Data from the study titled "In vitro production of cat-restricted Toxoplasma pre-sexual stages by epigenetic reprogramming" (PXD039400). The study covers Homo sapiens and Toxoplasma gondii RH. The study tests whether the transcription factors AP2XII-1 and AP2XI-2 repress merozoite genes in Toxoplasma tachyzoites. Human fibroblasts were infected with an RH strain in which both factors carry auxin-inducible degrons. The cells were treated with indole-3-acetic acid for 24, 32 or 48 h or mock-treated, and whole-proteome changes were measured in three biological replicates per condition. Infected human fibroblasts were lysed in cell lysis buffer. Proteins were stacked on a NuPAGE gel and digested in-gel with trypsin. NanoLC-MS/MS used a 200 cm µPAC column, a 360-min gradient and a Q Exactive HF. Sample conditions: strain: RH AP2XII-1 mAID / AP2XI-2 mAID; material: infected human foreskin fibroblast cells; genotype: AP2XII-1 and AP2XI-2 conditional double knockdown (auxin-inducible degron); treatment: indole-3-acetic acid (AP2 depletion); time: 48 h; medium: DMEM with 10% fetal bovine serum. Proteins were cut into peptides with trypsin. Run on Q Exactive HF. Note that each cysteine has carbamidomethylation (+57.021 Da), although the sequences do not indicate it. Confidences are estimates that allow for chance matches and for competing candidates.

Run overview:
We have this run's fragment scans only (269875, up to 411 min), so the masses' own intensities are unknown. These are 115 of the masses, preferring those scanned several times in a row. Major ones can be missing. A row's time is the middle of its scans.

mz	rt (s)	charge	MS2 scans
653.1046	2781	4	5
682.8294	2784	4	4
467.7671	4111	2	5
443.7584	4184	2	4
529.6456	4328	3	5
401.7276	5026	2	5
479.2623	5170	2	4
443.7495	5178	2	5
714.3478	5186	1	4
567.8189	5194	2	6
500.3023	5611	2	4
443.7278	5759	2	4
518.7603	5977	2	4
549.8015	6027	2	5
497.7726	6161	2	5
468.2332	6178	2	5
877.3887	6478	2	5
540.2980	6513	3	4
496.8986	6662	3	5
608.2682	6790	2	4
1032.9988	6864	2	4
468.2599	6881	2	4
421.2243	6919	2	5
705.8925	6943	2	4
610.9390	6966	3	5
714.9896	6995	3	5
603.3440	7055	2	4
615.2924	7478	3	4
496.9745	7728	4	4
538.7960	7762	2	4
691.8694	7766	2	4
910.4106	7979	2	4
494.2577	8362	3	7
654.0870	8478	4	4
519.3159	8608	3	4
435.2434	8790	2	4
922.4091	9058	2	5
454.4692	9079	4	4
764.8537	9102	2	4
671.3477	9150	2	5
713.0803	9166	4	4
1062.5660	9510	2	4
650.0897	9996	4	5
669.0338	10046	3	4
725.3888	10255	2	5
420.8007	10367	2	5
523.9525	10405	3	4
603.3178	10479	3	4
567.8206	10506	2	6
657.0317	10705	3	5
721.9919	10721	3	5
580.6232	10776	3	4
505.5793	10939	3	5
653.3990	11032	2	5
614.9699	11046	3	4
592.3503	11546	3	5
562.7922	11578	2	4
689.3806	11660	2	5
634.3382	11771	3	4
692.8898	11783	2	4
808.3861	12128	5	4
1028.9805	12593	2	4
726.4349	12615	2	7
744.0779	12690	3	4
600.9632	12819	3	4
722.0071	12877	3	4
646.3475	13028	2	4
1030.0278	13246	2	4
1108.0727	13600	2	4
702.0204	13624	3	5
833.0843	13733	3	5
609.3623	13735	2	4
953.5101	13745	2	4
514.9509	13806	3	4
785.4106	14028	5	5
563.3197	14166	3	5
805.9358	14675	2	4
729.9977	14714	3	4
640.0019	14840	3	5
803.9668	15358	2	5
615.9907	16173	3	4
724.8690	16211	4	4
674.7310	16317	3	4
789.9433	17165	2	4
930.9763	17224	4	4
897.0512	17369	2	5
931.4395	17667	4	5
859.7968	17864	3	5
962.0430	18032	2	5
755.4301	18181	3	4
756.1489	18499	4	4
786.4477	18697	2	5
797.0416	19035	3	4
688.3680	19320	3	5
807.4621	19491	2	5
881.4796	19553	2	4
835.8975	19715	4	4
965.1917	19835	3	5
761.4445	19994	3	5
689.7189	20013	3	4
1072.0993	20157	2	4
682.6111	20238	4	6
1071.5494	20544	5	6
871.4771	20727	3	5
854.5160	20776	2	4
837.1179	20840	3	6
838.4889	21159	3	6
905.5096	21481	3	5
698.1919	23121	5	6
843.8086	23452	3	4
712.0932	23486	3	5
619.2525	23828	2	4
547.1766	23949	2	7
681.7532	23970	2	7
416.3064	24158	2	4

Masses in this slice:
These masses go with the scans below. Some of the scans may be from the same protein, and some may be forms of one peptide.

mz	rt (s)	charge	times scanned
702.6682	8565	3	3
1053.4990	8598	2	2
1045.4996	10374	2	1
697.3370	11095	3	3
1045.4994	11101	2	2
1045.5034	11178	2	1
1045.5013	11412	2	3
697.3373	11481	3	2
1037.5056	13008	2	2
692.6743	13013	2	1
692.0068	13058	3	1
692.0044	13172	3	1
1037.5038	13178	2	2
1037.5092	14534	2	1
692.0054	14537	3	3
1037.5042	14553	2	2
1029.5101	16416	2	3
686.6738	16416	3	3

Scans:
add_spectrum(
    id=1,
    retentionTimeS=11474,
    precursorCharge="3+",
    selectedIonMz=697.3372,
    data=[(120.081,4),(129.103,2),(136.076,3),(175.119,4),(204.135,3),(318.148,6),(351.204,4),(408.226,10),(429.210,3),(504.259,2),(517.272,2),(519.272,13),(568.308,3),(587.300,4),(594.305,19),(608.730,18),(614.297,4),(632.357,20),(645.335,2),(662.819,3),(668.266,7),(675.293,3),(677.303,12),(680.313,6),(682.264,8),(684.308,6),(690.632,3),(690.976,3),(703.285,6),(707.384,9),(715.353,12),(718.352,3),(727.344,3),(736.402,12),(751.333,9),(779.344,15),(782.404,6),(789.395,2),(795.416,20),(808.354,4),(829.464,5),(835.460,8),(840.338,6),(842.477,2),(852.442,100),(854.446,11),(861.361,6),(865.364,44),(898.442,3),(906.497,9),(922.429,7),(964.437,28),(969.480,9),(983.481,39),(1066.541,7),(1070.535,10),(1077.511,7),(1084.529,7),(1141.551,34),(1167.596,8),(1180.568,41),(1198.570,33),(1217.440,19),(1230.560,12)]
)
Fragment ions: y7 = 852.442, y11-H2O = 1180.568, y8 = 983.481, y10 = 1141.551, y11 = 1198.570, y5 = 632.357, y6 = 795.416, b8 = 779.344, y4 = 519.272, y9 = 1084.529, b3 = 318.148, y1 = 175.119, b7-H2O = 614.297, imm Y = 136.076, b7-CH4SO = 568.308
Peptide candidates:
* VAM[Oxidation]IGSGM[Oxidation]IGGTMGYLCALR | very high
From: L-lactate dehydrogenase (BN1205_023290, A0A0F7UY31, Toxoplasma gondii)

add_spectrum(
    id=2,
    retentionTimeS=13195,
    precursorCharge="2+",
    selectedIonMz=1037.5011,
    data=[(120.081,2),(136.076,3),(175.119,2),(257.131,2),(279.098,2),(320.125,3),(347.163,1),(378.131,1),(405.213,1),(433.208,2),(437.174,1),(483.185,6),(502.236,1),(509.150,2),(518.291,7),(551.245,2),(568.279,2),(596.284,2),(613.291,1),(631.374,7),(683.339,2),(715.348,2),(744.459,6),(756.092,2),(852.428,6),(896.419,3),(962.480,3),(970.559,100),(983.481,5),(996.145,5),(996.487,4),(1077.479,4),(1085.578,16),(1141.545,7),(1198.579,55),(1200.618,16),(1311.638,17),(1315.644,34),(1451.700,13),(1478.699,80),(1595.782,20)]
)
Fragment ions: y11 = 1198.579, y12 = 1311.638, y10 = 1141.545, y7 = 852.428, y8 = 983.481, imm Y = 136.076, y1 = 175.119, y4-NH3 = 502.236
Peptide candidates:
* VAM[Oxidation]IGSGMIGGTMGYLCALR | low
* VAMIGSGM[Oxidation]IGGTMGYLCALR | low
From: L-lactate dehydrogenase (BN1205_023290, A0A0F7UY31, Toxoplasma gondii)
Probable co-eluting peptide: YDFGIYDDDPEIITLER, charge 2, m/z 1037.49; its peaks: b2 = 279.098, b4 = 483.185, y4 = 518.291, y5 = 631.374, y6 = 744.459, y8 = 970.559, y9 = 1085.578, y11 = 1315.644, y12 = 1478.699

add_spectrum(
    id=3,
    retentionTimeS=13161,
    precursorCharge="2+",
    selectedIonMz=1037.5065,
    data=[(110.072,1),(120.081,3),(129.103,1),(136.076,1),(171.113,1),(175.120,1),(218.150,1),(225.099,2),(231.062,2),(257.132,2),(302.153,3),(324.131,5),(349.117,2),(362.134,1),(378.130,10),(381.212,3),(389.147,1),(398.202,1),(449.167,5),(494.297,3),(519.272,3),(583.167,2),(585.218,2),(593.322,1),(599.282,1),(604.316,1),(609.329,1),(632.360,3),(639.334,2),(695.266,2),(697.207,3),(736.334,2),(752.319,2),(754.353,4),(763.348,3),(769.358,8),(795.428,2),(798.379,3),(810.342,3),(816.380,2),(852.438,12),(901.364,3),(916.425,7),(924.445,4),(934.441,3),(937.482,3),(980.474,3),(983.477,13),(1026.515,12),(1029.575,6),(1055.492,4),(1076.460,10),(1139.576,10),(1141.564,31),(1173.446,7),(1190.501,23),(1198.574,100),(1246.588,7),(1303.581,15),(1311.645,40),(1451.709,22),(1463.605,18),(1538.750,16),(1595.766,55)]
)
Against scan 1, this peptide measures about 15.99 Da lighter. Shared peaks include that scan's y1, y4, y5, y6, y7, y8, y10 and y11. Shifted by that mass: that scan's b3 to 302.153, b8 to 763.348.
Fragment ions: y11 = 1198.574, y16-CH4SO = 1595.766, y12 = 1311.645, y10 = 1141.564, y14-CH4SO = 1451.709, y15-CH4SO = 1538.750, y8 = 983.477, y7 = 852.438, b8 = 763.348, b3 = 302.153, y4 = 519.272, y5 = 632.360, y6 = 795.428, int. GSGM[Oxidation] = 349.117, y1 = 175.120, imm Y = 136.076, b2 = 171.113
Peptide candidates:
* VAMIGSGM[Oxidation]IGGTMGYLCALR | high
From: L-lactate dehydrogenase (BN1205_023290, A0A0F7UY31, Toxoplasma gondii)
Probable co-eluting peptide: DDFAYCLNCFCDLYAK, charge 2, m/z 1037.93; its peaks: y2 = 218.150, b2 = 231.062, b3 = 378.130, y3 = 381.212, b4 = 449.167, y4 = 494.297, y5 = 609.329, y6 = 769.358, y7 = 916.425, y8 = 1076.460, y9 = 1190.501, y10 = 1303.581, y11 = 1463.605

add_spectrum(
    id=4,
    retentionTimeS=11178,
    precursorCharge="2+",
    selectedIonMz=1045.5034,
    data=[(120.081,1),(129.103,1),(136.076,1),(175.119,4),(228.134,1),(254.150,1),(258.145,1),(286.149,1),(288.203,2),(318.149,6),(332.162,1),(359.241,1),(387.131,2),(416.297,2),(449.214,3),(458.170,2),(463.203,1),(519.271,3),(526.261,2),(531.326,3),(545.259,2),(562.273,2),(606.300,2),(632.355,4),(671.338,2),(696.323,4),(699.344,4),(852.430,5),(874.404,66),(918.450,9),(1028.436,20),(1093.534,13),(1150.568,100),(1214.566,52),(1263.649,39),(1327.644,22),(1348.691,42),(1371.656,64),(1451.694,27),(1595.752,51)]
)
The same neutral mass as scan 1, at another charge, but 5 min earlier. A modification may sit on another residue here, which would move the fragments between the two sites. Recurring here: that scan's b3, y1, y4 and y5.
Fragment ions: y11-CH4SO = 1150.568, y11 = 1214.566, y12-CH4SO = 1263.649, y12 = 1327.644, b3 = 318.149, y5 = 632.355, y1 = 175.119, y4 = 519.271, y2 = 288.203, imm Y = 136.076, b3-CH4SO = 254.150, y3 = 359.241
Peptide candidates:
* VAM[Oxidation]IGSGMIGGTM[Oxidation]GYLCALR | high
From: L-lactate dehydrogenase (BN1205_023290, A0A0F7UY31, Toxoplasma gondii)

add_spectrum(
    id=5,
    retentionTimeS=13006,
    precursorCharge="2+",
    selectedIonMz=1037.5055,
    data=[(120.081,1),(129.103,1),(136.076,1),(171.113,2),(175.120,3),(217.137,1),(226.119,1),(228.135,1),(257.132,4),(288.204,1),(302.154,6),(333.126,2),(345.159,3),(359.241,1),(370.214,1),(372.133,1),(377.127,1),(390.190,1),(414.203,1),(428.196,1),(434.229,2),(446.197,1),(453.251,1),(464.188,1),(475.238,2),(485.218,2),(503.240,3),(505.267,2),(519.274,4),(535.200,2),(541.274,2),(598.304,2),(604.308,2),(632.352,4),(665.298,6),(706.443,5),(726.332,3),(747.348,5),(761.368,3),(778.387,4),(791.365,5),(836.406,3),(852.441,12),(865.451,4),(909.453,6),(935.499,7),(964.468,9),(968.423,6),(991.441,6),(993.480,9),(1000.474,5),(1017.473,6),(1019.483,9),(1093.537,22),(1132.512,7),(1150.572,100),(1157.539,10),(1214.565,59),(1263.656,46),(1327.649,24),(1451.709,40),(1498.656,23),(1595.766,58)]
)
Same precursor as scan 3, but 3 min earlier. A modification may sit on another residue here, which would move the fragments between the two sites. The peaks in common include that scan's b2, b3, y1, y4, y5 and y7.
Fragment ions: y11-CH4SO = 1150.572, y11 = 1214.565, y16-CH4SO = 1595.766, y12-CH4SO = 1263.656, y14-CH4SO = 1451.709, y12 = 1327.649, y7 = 852.441, y10 = 1157.539, b3 = 302.154, b8 = 747.348, y5 = 632.352, y6-NH3 = 778.387, y4 = 519.274, int. LCA = 345.159, y1 = 175.120, b6-H2O = 541.274, b7-H2O = 598.304, b2 = 171.113, imm Y = 136.076, int. IGG = 228.135, y3 = 359.241, y2 = 288.204
Peptide candidates:
* VAMIGSGMIGGTM[Oxidation]GYLCALR | very high
From: L-lactate dehydrogenase (BN1205_023290, A0A0F7UY31, Toxoplasma gondii)

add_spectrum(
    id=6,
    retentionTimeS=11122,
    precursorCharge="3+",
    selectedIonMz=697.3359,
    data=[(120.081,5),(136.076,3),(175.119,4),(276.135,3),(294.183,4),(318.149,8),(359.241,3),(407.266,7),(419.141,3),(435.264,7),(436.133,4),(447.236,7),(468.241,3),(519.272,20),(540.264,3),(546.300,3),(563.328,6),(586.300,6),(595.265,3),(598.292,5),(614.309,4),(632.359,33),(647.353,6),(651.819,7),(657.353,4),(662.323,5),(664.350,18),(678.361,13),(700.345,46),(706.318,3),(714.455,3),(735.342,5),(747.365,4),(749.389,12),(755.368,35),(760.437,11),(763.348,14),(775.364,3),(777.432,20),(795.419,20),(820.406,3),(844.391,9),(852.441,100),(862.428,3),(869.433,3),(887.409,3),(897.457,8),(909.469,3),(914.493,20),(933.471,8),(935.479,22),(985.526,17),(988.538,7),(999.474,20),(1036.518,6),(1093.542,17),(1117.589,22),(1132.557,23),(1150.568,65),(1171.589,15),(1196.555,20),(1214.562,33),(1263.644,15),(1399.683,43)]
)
The same precursor as scan 1, but 6 min earlier. A modification may sit on another residue here, which would move the fragments between the two sites. The peaks in common include that scan's b3, y1, y4, y5, y6 and y7.
Fragment ions: y7 = 852.441, y11-CH4SO = 1150.568, y5 = 632.359, y11 = 1214.562, y8-CH4SO = 935.479, y4 = 519.272, y8 = 999.474, y6 = 795.419, y11-H2O = 1196.555, y10-CH4SO = 1093.542, b8 = 763.348, b3 = 318.149, y1 = 175.119, imm Y = 136.076, y3 = 359.241
Peptide candidates:
* VAM[Oxidation]IGSGMIGGTM[Oxidation]GYLCALR | high
From: L-lactate dehydrogenase (BN1205_023290, A0A0F7UY31, Toxoplasma gondii)
Probable co-eluting peptide: FQEDIISIWNK, charge 2, m/z 696.86; its peaks: b2 = 276.135, y3 = 447.236, y5 = 647.353, y6 = 760.437, y9 = 1117.589

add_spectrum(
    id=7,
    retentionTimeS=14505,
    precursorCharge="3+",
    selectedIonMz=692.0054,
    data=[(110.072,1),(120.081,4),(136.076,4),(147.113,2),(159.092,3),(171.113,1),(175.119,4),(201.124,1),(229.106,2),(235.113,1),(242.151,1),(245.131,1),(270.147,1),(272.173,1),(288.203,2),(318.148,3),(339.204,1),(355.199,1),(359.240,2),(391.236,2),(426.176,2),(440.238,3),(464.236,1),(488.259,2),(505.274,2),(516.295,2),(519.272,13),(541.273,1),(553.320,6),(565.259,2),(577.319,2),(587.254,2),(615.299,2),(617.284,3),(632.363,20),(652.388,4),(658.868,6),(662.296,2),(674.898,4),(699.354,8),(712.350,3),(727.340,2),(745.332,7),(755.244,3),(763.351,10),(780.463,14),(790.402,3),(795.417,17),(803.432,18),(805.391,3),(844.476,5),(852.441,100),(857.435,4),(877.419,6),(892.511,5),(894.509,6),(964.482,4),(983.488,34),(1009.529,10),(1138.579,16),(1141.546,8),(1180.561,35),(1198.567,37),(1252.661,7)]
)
The same neutral mass as scan 5, at another charge, but 25 min later. A modification may sit on another residue here, which would move the fragments between the two sites. Recurring here: scan 5's b2, y1, y2, y3, y4, y5 and y7.
Fragment ions: y7 = 852.441, y11 = 1198.567, y11-H2O = 1180.561, y8 = 983.488, y5 = 632.363, y6 = 795.417, y4 = 519.272, b8 = 763.351, b8-CH4SO = 699.354, y10 = 1141.546, b8-H2O = 745.332, imm Y = 136.076, y1 = 175.119, b3 = 318.148, y3 = 359.240, b5 = 488.259, y2 = 288.203, b2 = 171.113, int. MI = 245.131
Peptide candidates:
* VAM[Oxidation]IGSGMIGGTMGYLCALR | very high
From: L-lactate dehydrogenase (BN1205_023290, A0A0F7UY31, Toxoplasma gondii)

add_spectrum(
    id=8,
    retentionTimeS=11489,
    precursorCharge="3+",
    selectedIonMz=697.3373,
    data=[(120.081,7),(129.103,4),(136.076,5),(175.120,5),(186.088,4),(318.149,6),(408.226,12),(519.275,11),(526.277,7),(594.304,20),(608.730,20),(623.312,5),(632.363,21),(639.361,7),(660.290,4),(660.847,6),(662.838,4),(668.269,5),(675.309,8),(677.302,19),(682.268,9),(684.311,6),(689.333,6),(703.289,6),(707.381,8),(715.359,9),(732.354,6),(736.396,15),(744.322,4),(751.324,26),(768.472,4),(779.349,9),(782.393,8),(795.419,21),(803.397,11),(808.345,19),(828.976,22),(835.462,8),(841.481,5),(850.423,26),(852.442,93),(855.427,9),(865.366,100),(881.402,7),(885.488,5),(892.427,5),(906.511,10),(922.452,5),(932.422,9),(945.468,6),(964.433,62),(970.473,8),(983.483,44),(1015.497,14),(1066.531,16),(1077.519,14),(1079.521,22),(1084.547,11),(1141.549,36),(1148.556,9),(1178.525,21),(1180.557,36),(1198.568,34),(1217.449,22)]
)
The same precursor as scan 1 and at about the same time. Shared peaks include that scan's y4, y5, y6, y7, y8, y9, y10 and y11.
Fragment ions: y7 = 852.442, y8 = 983.483, y11-H2O = 1180.557, y10 = 1141.549, y11 = 1198.568, y5 = 632.363, y6 = 795.419, y9-H2O = 1066.531, y4 = 519.275, y9 = 1084.547, b8 = 779.349, b3 = 318.149, y1 = 175.120, imm Y = 136.076, b9 = 892.427
Peptide candidates:
* VAM[Oxidation]IGSGM[Oxidation]IGGTMGYLCALR | very high
From: L-lactate dehydrogenase (BN1205_023290, A0A0F7UY31, Toxoplasma gondii)

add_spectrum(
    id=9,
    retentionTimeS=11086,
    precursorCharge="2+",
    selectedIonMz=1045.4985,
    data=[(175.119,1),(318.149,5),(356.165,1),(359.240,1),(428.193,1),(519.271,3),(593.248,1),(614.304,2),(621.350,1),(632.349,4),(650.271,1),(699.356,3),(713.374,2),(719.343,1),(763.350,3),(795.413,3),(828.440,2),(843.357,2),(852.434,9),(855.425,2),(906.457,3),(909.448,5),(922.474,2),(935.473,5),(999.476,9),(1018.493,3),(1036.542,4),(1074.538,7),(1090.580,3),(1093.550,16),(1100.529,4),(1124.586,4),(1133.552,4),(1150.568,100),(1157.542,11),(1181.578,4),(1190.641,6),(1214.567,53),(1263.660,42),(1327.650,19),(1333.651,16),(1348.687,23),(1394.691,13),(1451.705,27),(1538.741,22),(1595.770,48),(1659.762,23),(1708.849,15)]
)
Same neutral mass as scan 6, in a different charge state. The peaks in common include scan 6's y1, y3, y4, y5, y6, y7, y8 and y11.
Fragment ions: y11-CH4SO = 1150.568, y11 = 1214.567, y16-CH4SO = 1595.770, y12-CH4SO = 1263.660, y14-CH4SO = 1451.705, y16 = 1659.762, y15-CH4SO = 1538.741, y12 = 1327.650, y10-CH4SO = 1093.550, y17-CH4SO = 1708.849, y13-CH4SO = 1394.691, y10 = 1157.542, y7 = 852.434, y8 = 999.476, y8-CH4SO = 935.473, b3 = 318.149, y5 = 632.349, y9 = 1100.529, b8 = 763.350, y4 = 519.271, y6 = 795.413, b7-H2O = 614.304, y1 = 175.119, y3 = 359.240
Peptide candidates:
* VAM[Oxidation]IGSGMIGGTM[Oxidation]GYLCALR | very high
From: L-lactate dehydrogenase (BN1205_023290, A0A0F7UY31, Toxoplasma gondii)

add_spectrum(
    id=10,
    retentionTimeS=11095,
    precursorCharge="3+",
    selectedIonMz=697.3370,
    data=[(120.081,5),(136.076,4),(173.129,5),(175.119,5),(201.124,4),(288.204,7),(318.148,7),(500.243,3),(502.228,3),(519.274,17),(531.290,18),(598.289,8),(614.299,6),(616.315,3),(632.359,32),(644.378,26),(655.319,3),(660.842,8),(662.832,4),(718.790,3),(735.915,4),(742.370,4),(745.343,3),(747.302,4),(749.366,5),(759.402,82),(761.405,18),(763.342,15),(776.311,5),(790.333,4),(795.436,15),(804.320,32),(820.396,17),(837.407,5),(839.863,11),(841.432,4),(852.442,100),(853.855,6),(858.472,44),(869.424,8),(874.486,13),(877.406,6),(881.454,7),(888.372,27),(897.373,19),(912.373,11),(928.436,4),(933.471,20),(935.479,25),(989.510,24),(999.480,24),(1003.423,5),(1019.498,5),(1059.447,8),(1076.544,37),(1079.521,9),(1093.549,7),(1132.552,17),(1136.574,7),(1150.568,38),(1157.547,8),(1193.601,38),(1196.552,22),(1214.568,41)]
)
The same precursor as scan 1, but 6 min earlier. A modification may sit on another residue here, which would move the fragments between the two sites. Shared peaks include scan 1's b3, y1, y4, y5 and y7.
Fragment ions: y7 = 852.442, y11 = 1214.568, y11-CH4SO = 1150.568, y5 = 632.359, y8-CH4SO = 935.479, y8 = 999.480, y11-H2O = 1196.552, y4 = 519.274, b8 = 763.342, y10 = 1157.547, y10-CH4SO = 1093.549, b3 = 318.148, y2 = 288.204, b7-H2O = 614.299, y1 = 175.119, y14-H2O 2+ = 749.366, imm Y = 136.076, y8 2+ = 500.243, b8-H2O = 745.343, y12-H2O 2+ = 655.319
Peptide candidates:
* VAM[Oxidation]IGSGMIGGTM[Oxidation]GYLCALR | high
From: L-lactate dehydrogenase (BN1205_023290, A0A0F7UY31, Toxoplasma gondii)

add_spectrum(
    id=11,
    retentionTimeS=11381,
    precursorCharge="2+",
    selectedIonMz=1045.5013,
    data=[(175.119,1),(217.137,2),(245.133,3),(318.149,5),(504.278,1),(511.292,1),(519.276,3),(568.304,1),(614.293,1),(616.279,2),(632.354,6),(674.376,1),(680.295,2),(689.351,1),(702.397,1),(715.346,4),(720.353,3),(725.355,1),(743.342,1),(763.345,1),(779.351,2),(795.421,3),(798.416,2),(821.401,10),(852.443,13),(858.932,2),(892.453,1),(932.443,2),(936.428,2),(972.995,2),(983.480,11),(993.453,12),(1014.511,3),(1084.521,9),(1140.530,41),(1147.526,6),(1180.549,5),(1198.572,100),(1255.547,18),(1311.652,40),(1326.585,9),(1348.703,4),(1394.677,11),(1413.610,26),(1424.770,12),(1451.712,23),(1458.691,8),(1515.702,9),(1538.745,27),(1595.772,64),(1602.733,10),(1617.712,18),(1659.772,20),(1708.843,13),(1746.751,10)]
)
Same neutral mass as scan 10, in a different charge state, but 5 min later. A modification may sit on another residue here, which would move the fragments between the two sites. The peaks in common include that scan's b3, y1, y4, y5 and y7.
Fragment ions: y11 = 1198.572, y16-CH4SO = 1595.772, y12 = 1311.652, y15-CH4SO = 1538.745, y14-CH4SO = 1451.712, y16 = 1659.772, y17-CH4SO = 1708.843, y7 = 852.443, y8 = 983.480, y15 = 1602.733, y9 = 1084.521, y14 = 1515.702, y13 = 1458.691, y5 = 632.354, y11-H2O = 1180.549, b3 = 318.149, b8-CH4SO = 715.346, y6 = 795.421, y4 = 519.276, b8 = 779.351, b7-H2O = 614.293, b6-CH4SO = 511.292, y1 = 175.119
Peptide candidates:
* VAM[Oxidation]IGSGM[Oxidation]IGGTMGYLCALR | very high
From: L-lactate dehydrogenase (BN1205_023290, A0A0F7UY31, Toxoplasma gondii)
Probable co-eluting peptide: MLVEGFSADFGDTSEELSR, charge 2, m/z 1045.47; its peaks: b2 = 245.133, y4 = 504.278, y6 = 720.353, y7 = 821.401, y8 = 936.428, y9 = 993.453, y11 = 1255.547, y12 = 1326.585, y13 = 1413.610, y15 = 1617.712, y16 = 1746.751

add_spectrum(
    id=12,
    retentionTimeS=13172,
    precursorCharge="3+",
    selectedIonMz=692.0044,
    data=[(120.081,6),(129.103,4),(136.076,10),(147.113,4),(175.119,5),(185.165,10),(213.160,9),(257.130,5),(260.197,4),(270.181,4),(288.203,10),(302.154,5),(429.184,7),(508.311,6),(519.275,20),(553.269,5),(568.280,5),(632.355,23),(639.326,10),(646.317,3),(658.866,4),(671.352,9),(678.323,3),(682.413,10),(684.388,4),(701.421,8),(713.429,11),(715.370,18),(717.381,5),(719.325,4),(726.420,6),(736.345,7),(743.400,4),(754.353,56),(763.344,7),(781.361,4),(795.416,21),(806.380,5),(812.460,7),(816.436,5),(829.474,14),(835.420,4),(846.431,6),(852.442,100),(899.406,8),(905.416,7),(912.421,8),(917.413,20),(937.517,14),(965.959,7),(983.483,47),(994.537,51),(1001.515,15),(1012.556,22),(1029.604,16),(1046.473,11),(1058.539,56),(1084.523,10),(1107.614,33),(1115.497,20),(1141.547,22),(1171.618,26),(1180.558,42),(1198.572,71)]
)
Same precursor as scan 7, but 22 min earlier. A modification may sit on another residue here, which would move the fragments between the two sites. Recurring here: scan 7's y2, y4, y5, y6, y7, y8, y10 and y11.
Fragment ions: y7 = 852.442, y11 = 1198.572, y8 = 983.483, y11-H2O = 1180.558, y5 = 632.355, y10 = 1141.547, y6 = 795.416, y4 = 519.275, imm Y = 136.076, y9 = 1084.523, y2 = 288.203, b8 = 763.344, y1 = 175.119, b3 = 302.154, y7-NH3 = 835.420
Peptide candidates:
* VAMIGSGM[Oxidation]IGGTMGYLCALR | high
From: L-lactate dehydrogenase (BN1205_023290, A0A0F7UY31, Toxoplasma gondii)
Probable co-eluting peptide: LVIGGAM[Oxidation]AFTFLK, charge 2, m/z 692.39; its peaks: y1 = 147.113, b2 = 213.160, y2 = 260.197, y4 = 508.311, y6 = 726.420, y9 = 1001.515, y10 = 1058.539, y11 = 1171.618

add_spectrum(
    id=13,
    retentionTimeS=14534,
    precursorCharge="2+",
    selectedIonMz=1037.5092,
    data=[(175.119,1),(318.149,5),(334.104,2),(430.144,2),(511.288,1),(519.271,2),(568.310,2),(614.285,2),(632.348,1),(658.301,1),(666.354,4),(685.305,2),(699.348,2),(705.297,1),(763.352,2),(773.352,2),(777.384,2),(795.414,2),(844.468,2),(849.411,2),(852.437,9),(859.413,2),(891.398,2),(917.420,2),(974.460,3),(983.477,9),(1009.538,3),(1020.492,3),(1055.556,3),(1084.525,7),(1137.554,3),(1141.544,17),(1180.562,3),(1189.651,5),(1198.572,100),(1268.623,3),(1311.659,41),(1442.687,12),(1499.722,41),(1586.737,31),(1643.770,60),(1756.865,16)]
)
The same precursor as scan 3, but 23 min later. A modification may sit on another residue here, which would move the fragments between the two sites. The peaks in common include that scan's y4, y5, y6, y7, y8, y10, y11 and y12.
Fragment ions: y11 = 1198.572, y16 = 1643.770, y14 = 1499.722, y12 = 1311.659, y15 = 1586.737, y10 = 1141.544, y17 = 1756.865, y13 = 1442.687, y7 = 852.437, y8 = 983.477, y9 = 1084.525, b3 = 318.149, y11-H2O = 1180.562, b8-CH4SO = 699.348, y4 = 519.271, b8 = 763.352, y6 = 795.414, b7-H2O = 614.285, b7-CH4SO = 568.310, y5 = 632.348, b6-CH4SO = 511.288, y1 = 175.119
Peptide candidates:
* VAM[Oxidation]IGSGMIGGTMGYLCALR | very high
From: L-lactate dehydrogenase (BN1205_023290, A0A0F7UY31, Toxoplasma gondii)

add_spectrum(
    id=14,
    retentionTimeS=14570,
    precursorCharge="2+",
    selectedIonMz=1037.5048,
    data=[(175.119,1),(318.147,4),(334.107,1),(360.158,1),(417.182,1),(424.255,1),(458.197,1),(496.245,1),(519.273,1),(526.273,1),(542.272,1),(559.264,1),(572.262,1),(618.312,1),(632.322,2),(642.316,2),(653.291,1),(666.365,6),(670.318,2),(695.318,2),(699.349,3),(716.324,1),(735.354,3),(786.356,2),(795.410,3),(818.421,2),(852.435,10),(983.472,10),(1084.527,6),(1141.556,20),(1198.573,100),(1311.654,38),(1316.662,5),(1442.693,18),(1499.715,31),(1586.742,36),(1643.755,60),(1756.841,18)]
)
Same neutral mass as scan 7, in a different charge state. Recurring here: scan 7's b3, y1, y4, y6, y7, y8, y10 and y11.
Fragment ions: y11 = 1198.573, y16 = 1643.755, y12 = 1311.654, y15 = 1586.742, y14 = 1499.715, y10 = 1141.556, y17 = 1756.841, y13 = 1442.693, y7 = 852.435, y8 = 983.472, y9 = 1084.527, b3 = 318.147, b8-CH4SO = 699.349, y6 = 795.410, y4 = 519.273, b5-CH4SO = 424.255, y1 = 175.119
Peptide candidates:
* VAM[Oxidation]IGSGMIGGTMGYLCALR | very high
From: L-lactate dehydrogenase (BN1205_023290, A0A0F7UY31, Toxoplasma gondii)

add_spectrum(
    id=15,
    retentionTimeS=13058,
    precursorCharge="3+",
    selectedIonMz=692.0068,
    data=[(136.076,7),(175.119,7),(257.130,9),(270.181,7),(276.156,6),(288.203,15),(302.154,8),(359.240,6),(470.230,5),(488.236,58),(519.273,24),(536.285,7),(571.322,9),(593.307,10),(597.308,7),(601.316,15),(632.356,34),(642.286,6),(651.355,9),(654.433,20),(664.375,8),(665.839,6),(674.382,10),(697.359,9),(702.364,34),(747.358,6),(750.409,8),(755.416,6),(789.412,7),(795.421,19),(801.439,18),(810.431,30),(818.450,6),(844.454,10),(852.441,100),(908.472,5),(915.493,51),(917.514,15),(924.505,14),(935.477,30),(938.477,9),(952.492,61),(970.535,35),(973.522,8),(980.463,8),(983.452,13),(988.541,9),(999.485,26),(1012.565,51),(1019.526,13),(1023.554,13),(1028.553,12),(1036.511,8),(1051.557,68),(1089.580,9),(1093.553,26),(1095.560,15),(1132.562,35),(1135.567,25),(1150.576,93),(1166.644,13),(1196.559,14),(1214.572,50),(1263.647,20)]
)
The same neutral mass as scan 3, at another charge, but 2 min earlier. A modification may sit on another residue here, which would move the fragments between the two sites. The peaks in common include that scan's b3, y1, y4, y5, y6 and y7.
Fragment ions: y7 = 852.441, y11-CH4SO = 1150.576, y11 = 1214.572, y5 = 632.356, y8-CH4SO = 935.477, y10-CH4SO = 1093.553, y8 = 999.485, y4 = 519.273, y12-CH4SO = 1263.647, y6 = 795.421, y2 = 288.203, y11-H2O = 1196.559, b3 = 302.154, imm Y = 136.076, y1 = 175.119, b8 = 747.358, y3 = 359.240
Peptide candidates:
* VAMIGSGMIGGTM[Oxidation]GYLCALR | very high
From: L-lactate dehydrogenase (BN1205_023290, A0A0F7UY31, Toxoplasma gondii)

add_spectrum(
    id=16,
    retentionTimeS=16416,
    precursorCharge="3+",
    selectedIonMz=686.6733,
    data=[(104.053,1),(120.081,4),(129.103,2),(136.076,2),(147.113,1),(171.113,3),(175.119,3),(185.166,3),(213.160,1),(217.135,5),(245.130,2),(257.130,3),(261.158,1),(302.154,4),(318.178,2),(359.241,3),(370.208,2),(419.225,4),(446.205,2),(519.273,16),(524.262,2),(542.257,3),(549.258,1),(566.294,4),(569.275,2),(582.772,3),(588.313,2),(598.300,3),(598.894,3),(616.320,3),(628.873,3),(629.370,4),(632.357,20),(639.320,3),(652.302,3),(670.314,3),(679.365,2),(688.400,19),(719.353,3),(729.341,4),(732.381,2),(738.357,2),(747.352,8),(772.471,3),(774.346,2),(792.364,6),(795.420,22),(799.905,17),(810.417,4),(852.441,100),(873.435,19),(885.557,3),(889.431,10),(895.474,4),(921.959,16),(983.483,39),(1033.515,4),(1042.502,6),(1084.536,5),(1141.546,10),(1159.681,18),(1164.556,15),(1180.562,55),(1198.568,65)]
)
Against scan 12, this peptide measures about 15.99 Da lighter. Shared peaks include scan 12's y4, y5, y6, y7, y8, y9, y10 and y11. Shifted by that mass: scan 12's b8 to 747.352.
Fragment ions: y7 = 852.441, y11 = 1198.568, y11-H2O = 1180.562, y8 = 983.483, y6 = 795.420, y5 = 632.357, y4 = 519.273, y10 = 1141.546, b8 = 747.352, y9 = 1084.536, int. MI-CO = 217.135, b8-H2O = 729.341, b3 = 302.154, b7 = 616.320, b7-H2O = 598.300, y1 = 175.119, b2 = 171.113, y3 = 359.241, imm Y = 136.076, int. MI = 245.130, imm M = 104.053
Peptide candidates:
* VAMIGSGMIGGTMGYLCALR | very high
From: L-lactate dehydrogenase (BN1205_023290, A0A0F7UY31, Toxoplasma gondii)

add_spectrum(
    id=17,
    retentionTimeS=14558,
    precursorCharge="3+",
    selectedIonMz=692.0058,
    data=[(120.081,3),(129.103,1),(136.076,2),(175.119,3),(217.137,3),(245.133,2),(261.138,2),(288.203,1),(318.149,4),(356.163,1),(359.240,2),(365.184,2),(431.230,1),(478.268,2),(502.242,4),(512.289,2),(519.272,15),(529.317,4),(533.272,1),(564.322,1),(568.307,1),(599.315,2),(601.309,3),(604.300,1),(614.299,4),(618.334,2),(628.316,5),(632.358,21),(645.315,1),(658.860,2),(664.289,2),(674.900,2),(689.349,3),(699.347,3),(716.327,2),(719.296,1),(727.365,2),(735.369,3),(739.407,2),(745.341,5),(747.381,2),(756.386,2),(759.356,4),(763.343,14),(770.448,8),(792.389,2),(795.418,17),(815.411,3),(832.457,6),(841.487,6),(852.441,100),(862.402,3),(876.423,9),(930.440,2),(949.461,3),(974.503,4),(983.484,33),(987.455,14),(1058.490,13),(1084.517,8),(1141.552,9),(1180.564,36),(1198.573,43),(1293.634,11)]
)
Same neutral mass as scan 14, in a different charge state and at about the same time. Recurring here: scan 14's b3, y1, y4, y6, y7, y8, y10 and y11.
Fragment ions: y7 = 852.441, y11 = 1198.573, y11-H2O = 1180.564, y8 = 983.484, y5 = 632.358, y6 = 795.418, y4 = 519.272, b8 = 763.343, y12-H2O = 1293.634, y10 = 1141.552, b8-H2O = 745.341, b7-H2O = 614.299, b3 = 318.149, y4-NH3 = 502.242, b8-CH4SO = 699.347, int. MI-CO = 217.137, y1 = 175.119, imm Y = 136.076, y3 = 359.240, int. MI = 245.133, b4 = 431.230, b7-CH4SO = 568.307, y2 = 288.203
Peptide candidates:
* VAM[Oxidation]IGSGMIGGTMGYLCALR | very high
From: L-lactate dehydrogenase (BN1205_023290, A0A0F7UY31, Toxoplasma gondii)

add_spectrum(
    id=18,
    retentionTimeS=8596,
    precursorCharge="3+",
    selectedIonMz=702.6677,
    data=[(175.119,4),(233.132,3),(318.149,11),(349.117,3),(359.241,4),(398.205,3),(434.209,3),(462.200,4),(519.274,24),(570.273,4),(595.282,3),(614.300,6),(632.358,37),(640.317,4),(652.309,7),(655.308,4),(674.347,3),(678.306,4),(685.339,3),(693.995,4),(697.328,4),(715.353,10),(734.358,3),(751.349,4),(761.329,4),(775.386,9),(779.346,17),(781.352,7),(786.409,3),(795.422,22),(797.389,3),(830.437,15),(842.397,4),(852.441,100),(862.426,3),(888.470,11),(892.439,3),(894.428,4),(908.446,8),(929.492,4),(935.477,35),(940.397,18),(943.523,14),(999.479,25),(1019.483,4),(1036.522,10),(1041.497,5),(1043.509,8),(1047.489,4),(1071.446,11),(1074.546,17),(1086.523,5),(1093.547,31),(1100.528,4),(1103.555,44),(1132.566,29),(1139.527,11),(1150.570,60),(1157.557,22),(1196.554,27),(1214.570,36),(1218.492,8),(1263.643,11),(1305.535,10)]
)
Fragment ions: y7 = 852.441, y11-CH4SO = 1150.570, y5 = 632.358, y11 = 1214.570, y8-CH4SO = 935.477, y10-CH4SO = 1093.547, y11-H2O = 1196.554, y8 = 999.479, y4 = 519.274, y10 = 1157.557, y6 = 795.422, b8 = 779.346, y9-CH4SO = 1036.522, b8-H2O = 761.329, y9 = 1100.528, a8 = 751.349, y3 = 359.241, y1 = 175.119, y10-H2O 2+ = 570.273, b9 = 892.439
Peptide candidates:
* VAM[Dioxidation]IGSGMIGGTM[Oxidation]GYLCALR | low
* VAMIGSGM[Dioxidation]IGGTM[Oxidation]GYLCALR | very low
From: L-lactate dehydrogenase (BN1205_023290, A0A0F7UY31, Toxoplasma gondii)

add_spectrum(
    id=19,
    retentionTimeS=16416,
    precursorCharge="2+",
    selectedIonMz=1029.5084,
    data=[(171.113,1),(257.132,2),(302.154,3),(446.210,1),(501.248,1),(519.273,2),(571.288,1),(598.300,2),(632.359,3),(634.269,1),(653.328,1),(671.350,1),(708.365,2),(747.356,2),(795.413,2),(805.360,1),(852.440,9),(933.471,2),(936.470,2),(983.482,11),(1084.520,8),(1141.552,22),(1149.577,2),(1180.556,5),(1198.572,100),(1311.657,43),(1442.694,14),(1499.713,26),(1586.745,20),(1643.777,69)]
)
The same neutral mass as scan 16, at another charge and at about the same time. Recurring here: scan 16's y4, y5, y6, y7, y8, y9, y10 and y11.
Fragment ions: y11 = 1198.572, y16 = 1643.777, y12 = 1311.657, y14 = 1499.713, y10 = 1141.552, y15 = 1586.745, y13 = 1442.694, y8 = 983.482, y7 = 852.440, y9 = 1084.520, y11-H2O = 1180.556, y5 = 632.359, b3 = 302.154, y6 = 795.413, b8 = 747.356, y4 = 519.273, b7-H2O = 598.300, y10 2+ = 571.288, b2 = 171.113
Peptide candidates:
* VAMIGSGMIGGTMGYLCALR | very high
From: L-lactate dehydrogenase (BN1205_023290, A0A0F7UY31, Toxoplasma gondii)

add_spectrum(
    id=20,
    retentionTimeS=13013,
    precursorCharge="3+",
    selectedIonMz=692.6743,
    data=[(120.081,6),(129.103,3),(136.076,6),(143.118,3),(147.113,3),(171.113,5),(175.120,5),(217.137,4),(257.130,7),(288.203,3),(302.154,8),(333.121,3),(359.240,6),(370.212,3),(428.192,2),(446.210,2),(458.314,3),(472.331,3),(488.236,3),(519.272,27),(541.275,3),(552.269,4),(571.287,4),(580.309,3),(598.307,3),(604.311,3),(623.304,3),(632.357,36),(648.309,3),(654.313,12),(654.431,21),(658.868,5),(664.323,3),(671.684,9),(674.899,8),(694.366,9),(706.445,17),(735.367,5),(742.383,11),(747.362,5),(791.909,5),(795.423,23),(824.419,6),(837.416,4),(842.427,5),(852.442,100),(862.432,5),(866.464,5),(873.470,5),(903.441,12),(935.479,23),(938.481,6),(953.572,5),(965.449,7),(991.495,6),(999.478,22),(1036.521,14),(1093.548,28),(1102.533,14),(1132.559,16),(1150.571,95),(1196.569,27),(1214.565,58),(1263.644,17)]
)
Fragment ions: y7 = 852.442, y11-CH4SO = 1150.571, y11 = 1214.565, y5 = 632.357, y10-CH4SO = 1093.548, y11-H2O = 1196.569, y4 = 519.272, y8-CH4SO = 935.479, y6 = 795.423, y8 = 999.478, y9-CH4SO = 1036.521, b3 = 302.154, imm Y = 136.076, y3 = 359.240, b8 = 747.362, b2 = 171.113, y1 = 175.120, b9-H2O = 842.427, b7-H2O = 598.307, y12 2+ = 664.323, b6-H2O = 541.275, y2 = 288.203, a2 = 143.118
Peptide candidates:
* VAMIGSGMIGGTM[Oxidation]GYLCALR selected as M+2 | very high
From: L-lactate dehydrogenase (BN1205_023290, A0A0F7UY31, Toxoplasma gondii)

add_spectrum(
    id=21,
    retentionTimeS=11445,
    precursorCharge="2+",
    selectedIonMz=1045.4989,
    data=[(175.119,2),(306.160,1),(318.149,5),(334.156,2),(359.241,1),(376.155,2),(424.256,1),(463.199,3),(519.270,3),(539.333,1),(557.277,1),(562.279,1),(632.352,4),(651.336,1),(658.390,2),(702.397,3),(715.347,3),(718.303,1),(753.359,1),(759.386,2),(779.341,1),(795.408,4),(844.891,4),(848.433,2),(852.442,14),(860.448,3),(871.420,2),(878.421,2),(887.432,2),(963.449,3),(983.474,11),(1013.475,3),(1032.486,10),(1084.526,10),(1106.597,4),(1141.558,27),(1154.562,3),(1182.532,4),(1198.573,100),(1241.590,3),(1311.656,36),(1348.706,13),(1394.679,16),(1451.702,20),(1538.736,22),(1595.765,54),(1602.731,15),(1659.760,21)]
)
Same precursor as scan 9, but 6 min later. A modification may sit on another residue here, which would move the fragments between the two sites. Recurring here: that scan's b3, y1, y3, y4, y5, y6, y7 and y16.
Fragment ions: y11 = 1198.573, y16-CH4SO = 1595.765, y12 = 1311.656, y10 = 1141.558, y15-CH4SO = 1538.736, y16 = 1659.760, y15 = 1602.731, y7 = 852.442, y8 = 983.474, y9 = 1084.526, b3 = 318.149, y6 = 795.408, y5 = 632.352, b8-CH4SO = 715.347, y4 = 519.270, y17-NH3 2+ = 878.421, y1 = 175.119, b8 = 779.341, b6-H2O = 557.277, b5-CH4SO = 424.256, y10-H2O 2+ = 562.279, y3 = 359.241
Peptide candidates:
* VAM[Oxidation]IGSGM[Oxidation]IGGTMGYLCALR | very high
From: L-lactate dehydrogenase (BN1205_023290, A0A0F7UY31, Toxoplasma gondii)

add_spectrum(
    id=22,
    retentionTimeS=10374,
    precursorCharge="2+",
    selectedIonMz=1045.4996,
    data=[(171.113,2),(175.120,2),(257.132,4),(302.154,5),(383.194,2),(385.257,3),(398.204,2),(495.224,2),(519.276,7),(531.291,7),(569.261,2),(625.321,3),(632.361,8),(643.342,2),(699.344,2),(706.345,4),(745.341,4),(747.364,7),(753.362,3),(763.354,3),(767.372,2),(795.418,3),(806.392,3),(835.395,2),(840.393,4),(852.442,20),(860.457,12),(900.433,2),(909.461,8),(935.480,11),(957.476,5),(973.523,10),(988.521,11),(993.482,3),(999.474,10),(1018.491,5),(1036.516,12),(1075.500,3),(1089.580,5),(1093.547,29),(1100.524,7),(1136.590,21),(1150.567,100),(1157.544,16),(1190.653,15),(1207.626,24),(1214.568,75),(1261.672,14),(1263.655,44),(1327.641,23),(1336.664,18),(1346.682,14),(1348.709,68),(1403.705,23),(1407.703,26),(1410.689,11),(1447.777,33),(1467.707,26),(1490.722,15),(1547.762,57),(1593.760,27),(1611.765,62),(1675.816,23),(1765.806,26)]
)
The same neutral mass as scan 6, in a different charge state, but 12 min earlier. A modification may sit on another residue here, which would move the fragments between the two sites. Recurring here: scan 6's b8, y1, y4, y5, y6, y7, y8 and y11.
Fragment ions: y11-CH4SO = 1150.567, y11 = 1214.568, y16-CH4SO = 1611.765, y12-CH4SO = 1263.655, y10-CH4SO = 1093.547, y14-CH4SO = 1467.707, y12 = 1327.641, y7 = 852.442, y10 = 1157.544, y8-CH4SO = 935.480, y13-CH4SO = 1410.689, y8 = 999.474, y5 = 632.361, y9 = 1100.524, y4 = 519.276, b3 = 302.154, b8-H2O = 745.341, b8 = 763.354, y6 = 795.418, b2 = 171.113, y1 = 175.120
Peptide candidates:
* VAMIGSGM[Oxidation]IGGTM[Oxidation]GYLCALR | very high
From: L-lactate dehydrogenase (BN1205_023290, A0A0F7UY31, Toxoplasma gondii)
Probable co-eluting peptide: IPLGDGEAEAYILTDQEVR, charge 2, m/z 1045.03; its peaks: y4 = 531.291, y6 = 747.364, y9 = 1136.590, y10 = 1207.626

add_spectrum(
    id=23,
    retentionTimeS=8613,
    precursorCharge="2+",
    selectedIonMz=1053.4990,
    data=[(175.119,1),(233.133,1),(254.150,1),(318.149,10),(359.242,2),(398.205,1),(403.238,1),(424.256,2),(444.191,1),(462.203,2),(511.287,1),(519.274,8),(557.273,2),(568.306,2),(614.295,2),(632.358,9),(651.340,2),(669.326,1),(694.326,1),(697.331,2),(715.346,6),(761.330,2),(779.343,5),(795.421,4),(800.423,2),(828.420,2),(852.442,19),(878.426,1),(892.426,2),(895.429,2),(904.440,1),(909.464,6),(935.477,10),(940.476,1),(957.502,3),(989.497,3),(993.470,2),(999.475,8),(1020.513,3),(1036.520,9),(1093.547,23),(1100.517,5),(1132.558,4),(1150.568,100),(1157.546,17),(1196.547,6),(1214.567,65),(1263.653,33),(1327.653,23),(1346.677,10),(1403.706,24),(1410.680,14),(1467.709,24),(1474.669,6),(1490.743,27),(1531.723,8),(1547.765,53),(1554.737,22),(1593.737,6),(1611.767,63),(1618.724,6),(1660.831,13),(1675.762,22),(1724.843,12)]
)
Fragment ions: y11-CH4SO = 1150.568, y11 = 1214.567, y12-CH4SO = 1263.653, y12 = 1327.653, y10-CH4SO = 1093.547, y7 = 852.442, y10 = 1157.546, y8-CH4SO = 935.477, y5 = 632.358, y9-CH4SO = 1036.520, y4 = 519.274, y8 = 999.475, y11-H2O = 1196.547, b8 = 779.343, y9 = 1100.517, y6 = 795.421, y3 = 359.242, b9 = 892.426, b8-H2O = 761.330, y1 = 175.119
Peptide candidates:
* VAMIGSGM[Dioxidation]IGGTM[Oxidation]GYLCALR | low
From: L-lactate dehydrogenase (BN1205_023290, A0A0F7UY31, Toxoplasma gondii), if the peptide is right

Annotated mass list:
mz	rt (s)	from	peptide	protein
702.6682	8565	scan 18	VAM[Dioxidation]IGSGMIGGTM[Oxidation]GYLCALR (site uncertain)	L-lactate dehydrogenase (A0A0F7UY31)
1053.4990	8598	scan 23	VAMIGSGM[Dioxidation]IGGTM[Oxidation]GYLCALR (only a guess)	L-lactate dehydrogenase (A0A0F7UY31), if the peptide is right
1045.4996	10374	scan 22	VAMIGSGM[Oxidation]IGGTM[Oxidation]GYLCALR	L-lactate dehydrogenase (A0A0F7UY31)
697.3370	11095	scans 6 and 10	VAM[Oxidation]IGSGMIGGTM[Oxidation]GYLCALR	L-lactate dehydrogenase (A0A0F7UY31)
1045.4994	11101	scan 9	VAM[Oxidation]IGSGMIGGTM[Oxidation]GYLCALR	L-lactate dehydrogenase (A0A0F7UY31)
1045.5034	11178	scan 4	VAM[Oxidation]IGSGMIGGTM[Oxidation]GYLCALR	L-lactate dehydrogenase (A0A0F7UY31)
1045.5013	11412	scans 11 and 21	VAM[Oxidation]IGSGM[Oxidation]IGGTMGYLCALR	L-lactate dehydrogenase (A0A0F7UY31)
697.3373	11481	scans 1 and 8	VAM[Oxidation]IGSGM[Oxidation]IGGTMGYLCALR	L-lactate dehydrogenase (A0A0F7UY31)
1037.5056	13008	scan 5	VAMIGSGMIGGTM[Oxidation]GYLCALR	L-lactate dehydrogenase (A0A0F7UY31)
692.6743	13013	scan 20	VAMIGSGMIGGTM[Oxidation]GYLCALR selected as M+2	L-lactate dehydrogenase (A0A0F7UY31)
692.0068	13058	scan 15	VAMIGSGMIGGTM[Oxidation]GYLCALR	L-lactate dehydrogenase (A0A0F7UY31)
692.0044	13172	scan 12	VAMIGSGM[Oxidation]IGGTMGYLCALR	L-lactate dehydrogenase (A0A0F7UY31)
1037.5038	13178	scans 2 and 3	VAMIGSGM[Oxidation]IGGTMGYLCALR	L-lactate dehydrogenase (A0A0F7UY31)
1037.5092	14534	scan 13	VAM[Oxidation]IGSGMIGGTMGYLCALR	L-lactate dehydrogenase (A0A0F7UY31)
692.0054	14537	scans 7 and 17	VAM[Oxidation]IGSGMIGGTMGYLCALR	L-lactate dehydrogenase (A0A0F7UY31)
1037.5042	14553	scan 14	VAM[Oxidation]IGSGMIGGTMGYLCALR	L-lactate dehydrogenase (A0A0F7UY31)
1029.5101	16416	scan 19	VAMIGSGMIGGTMGYLCALR	L-lactate dehydrogenase (A0A0F7UY31)
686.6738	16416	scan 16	VAMIGSGMIGGTMGYLCALR	L-lactate dehydrogenase (A0A0F7UY31)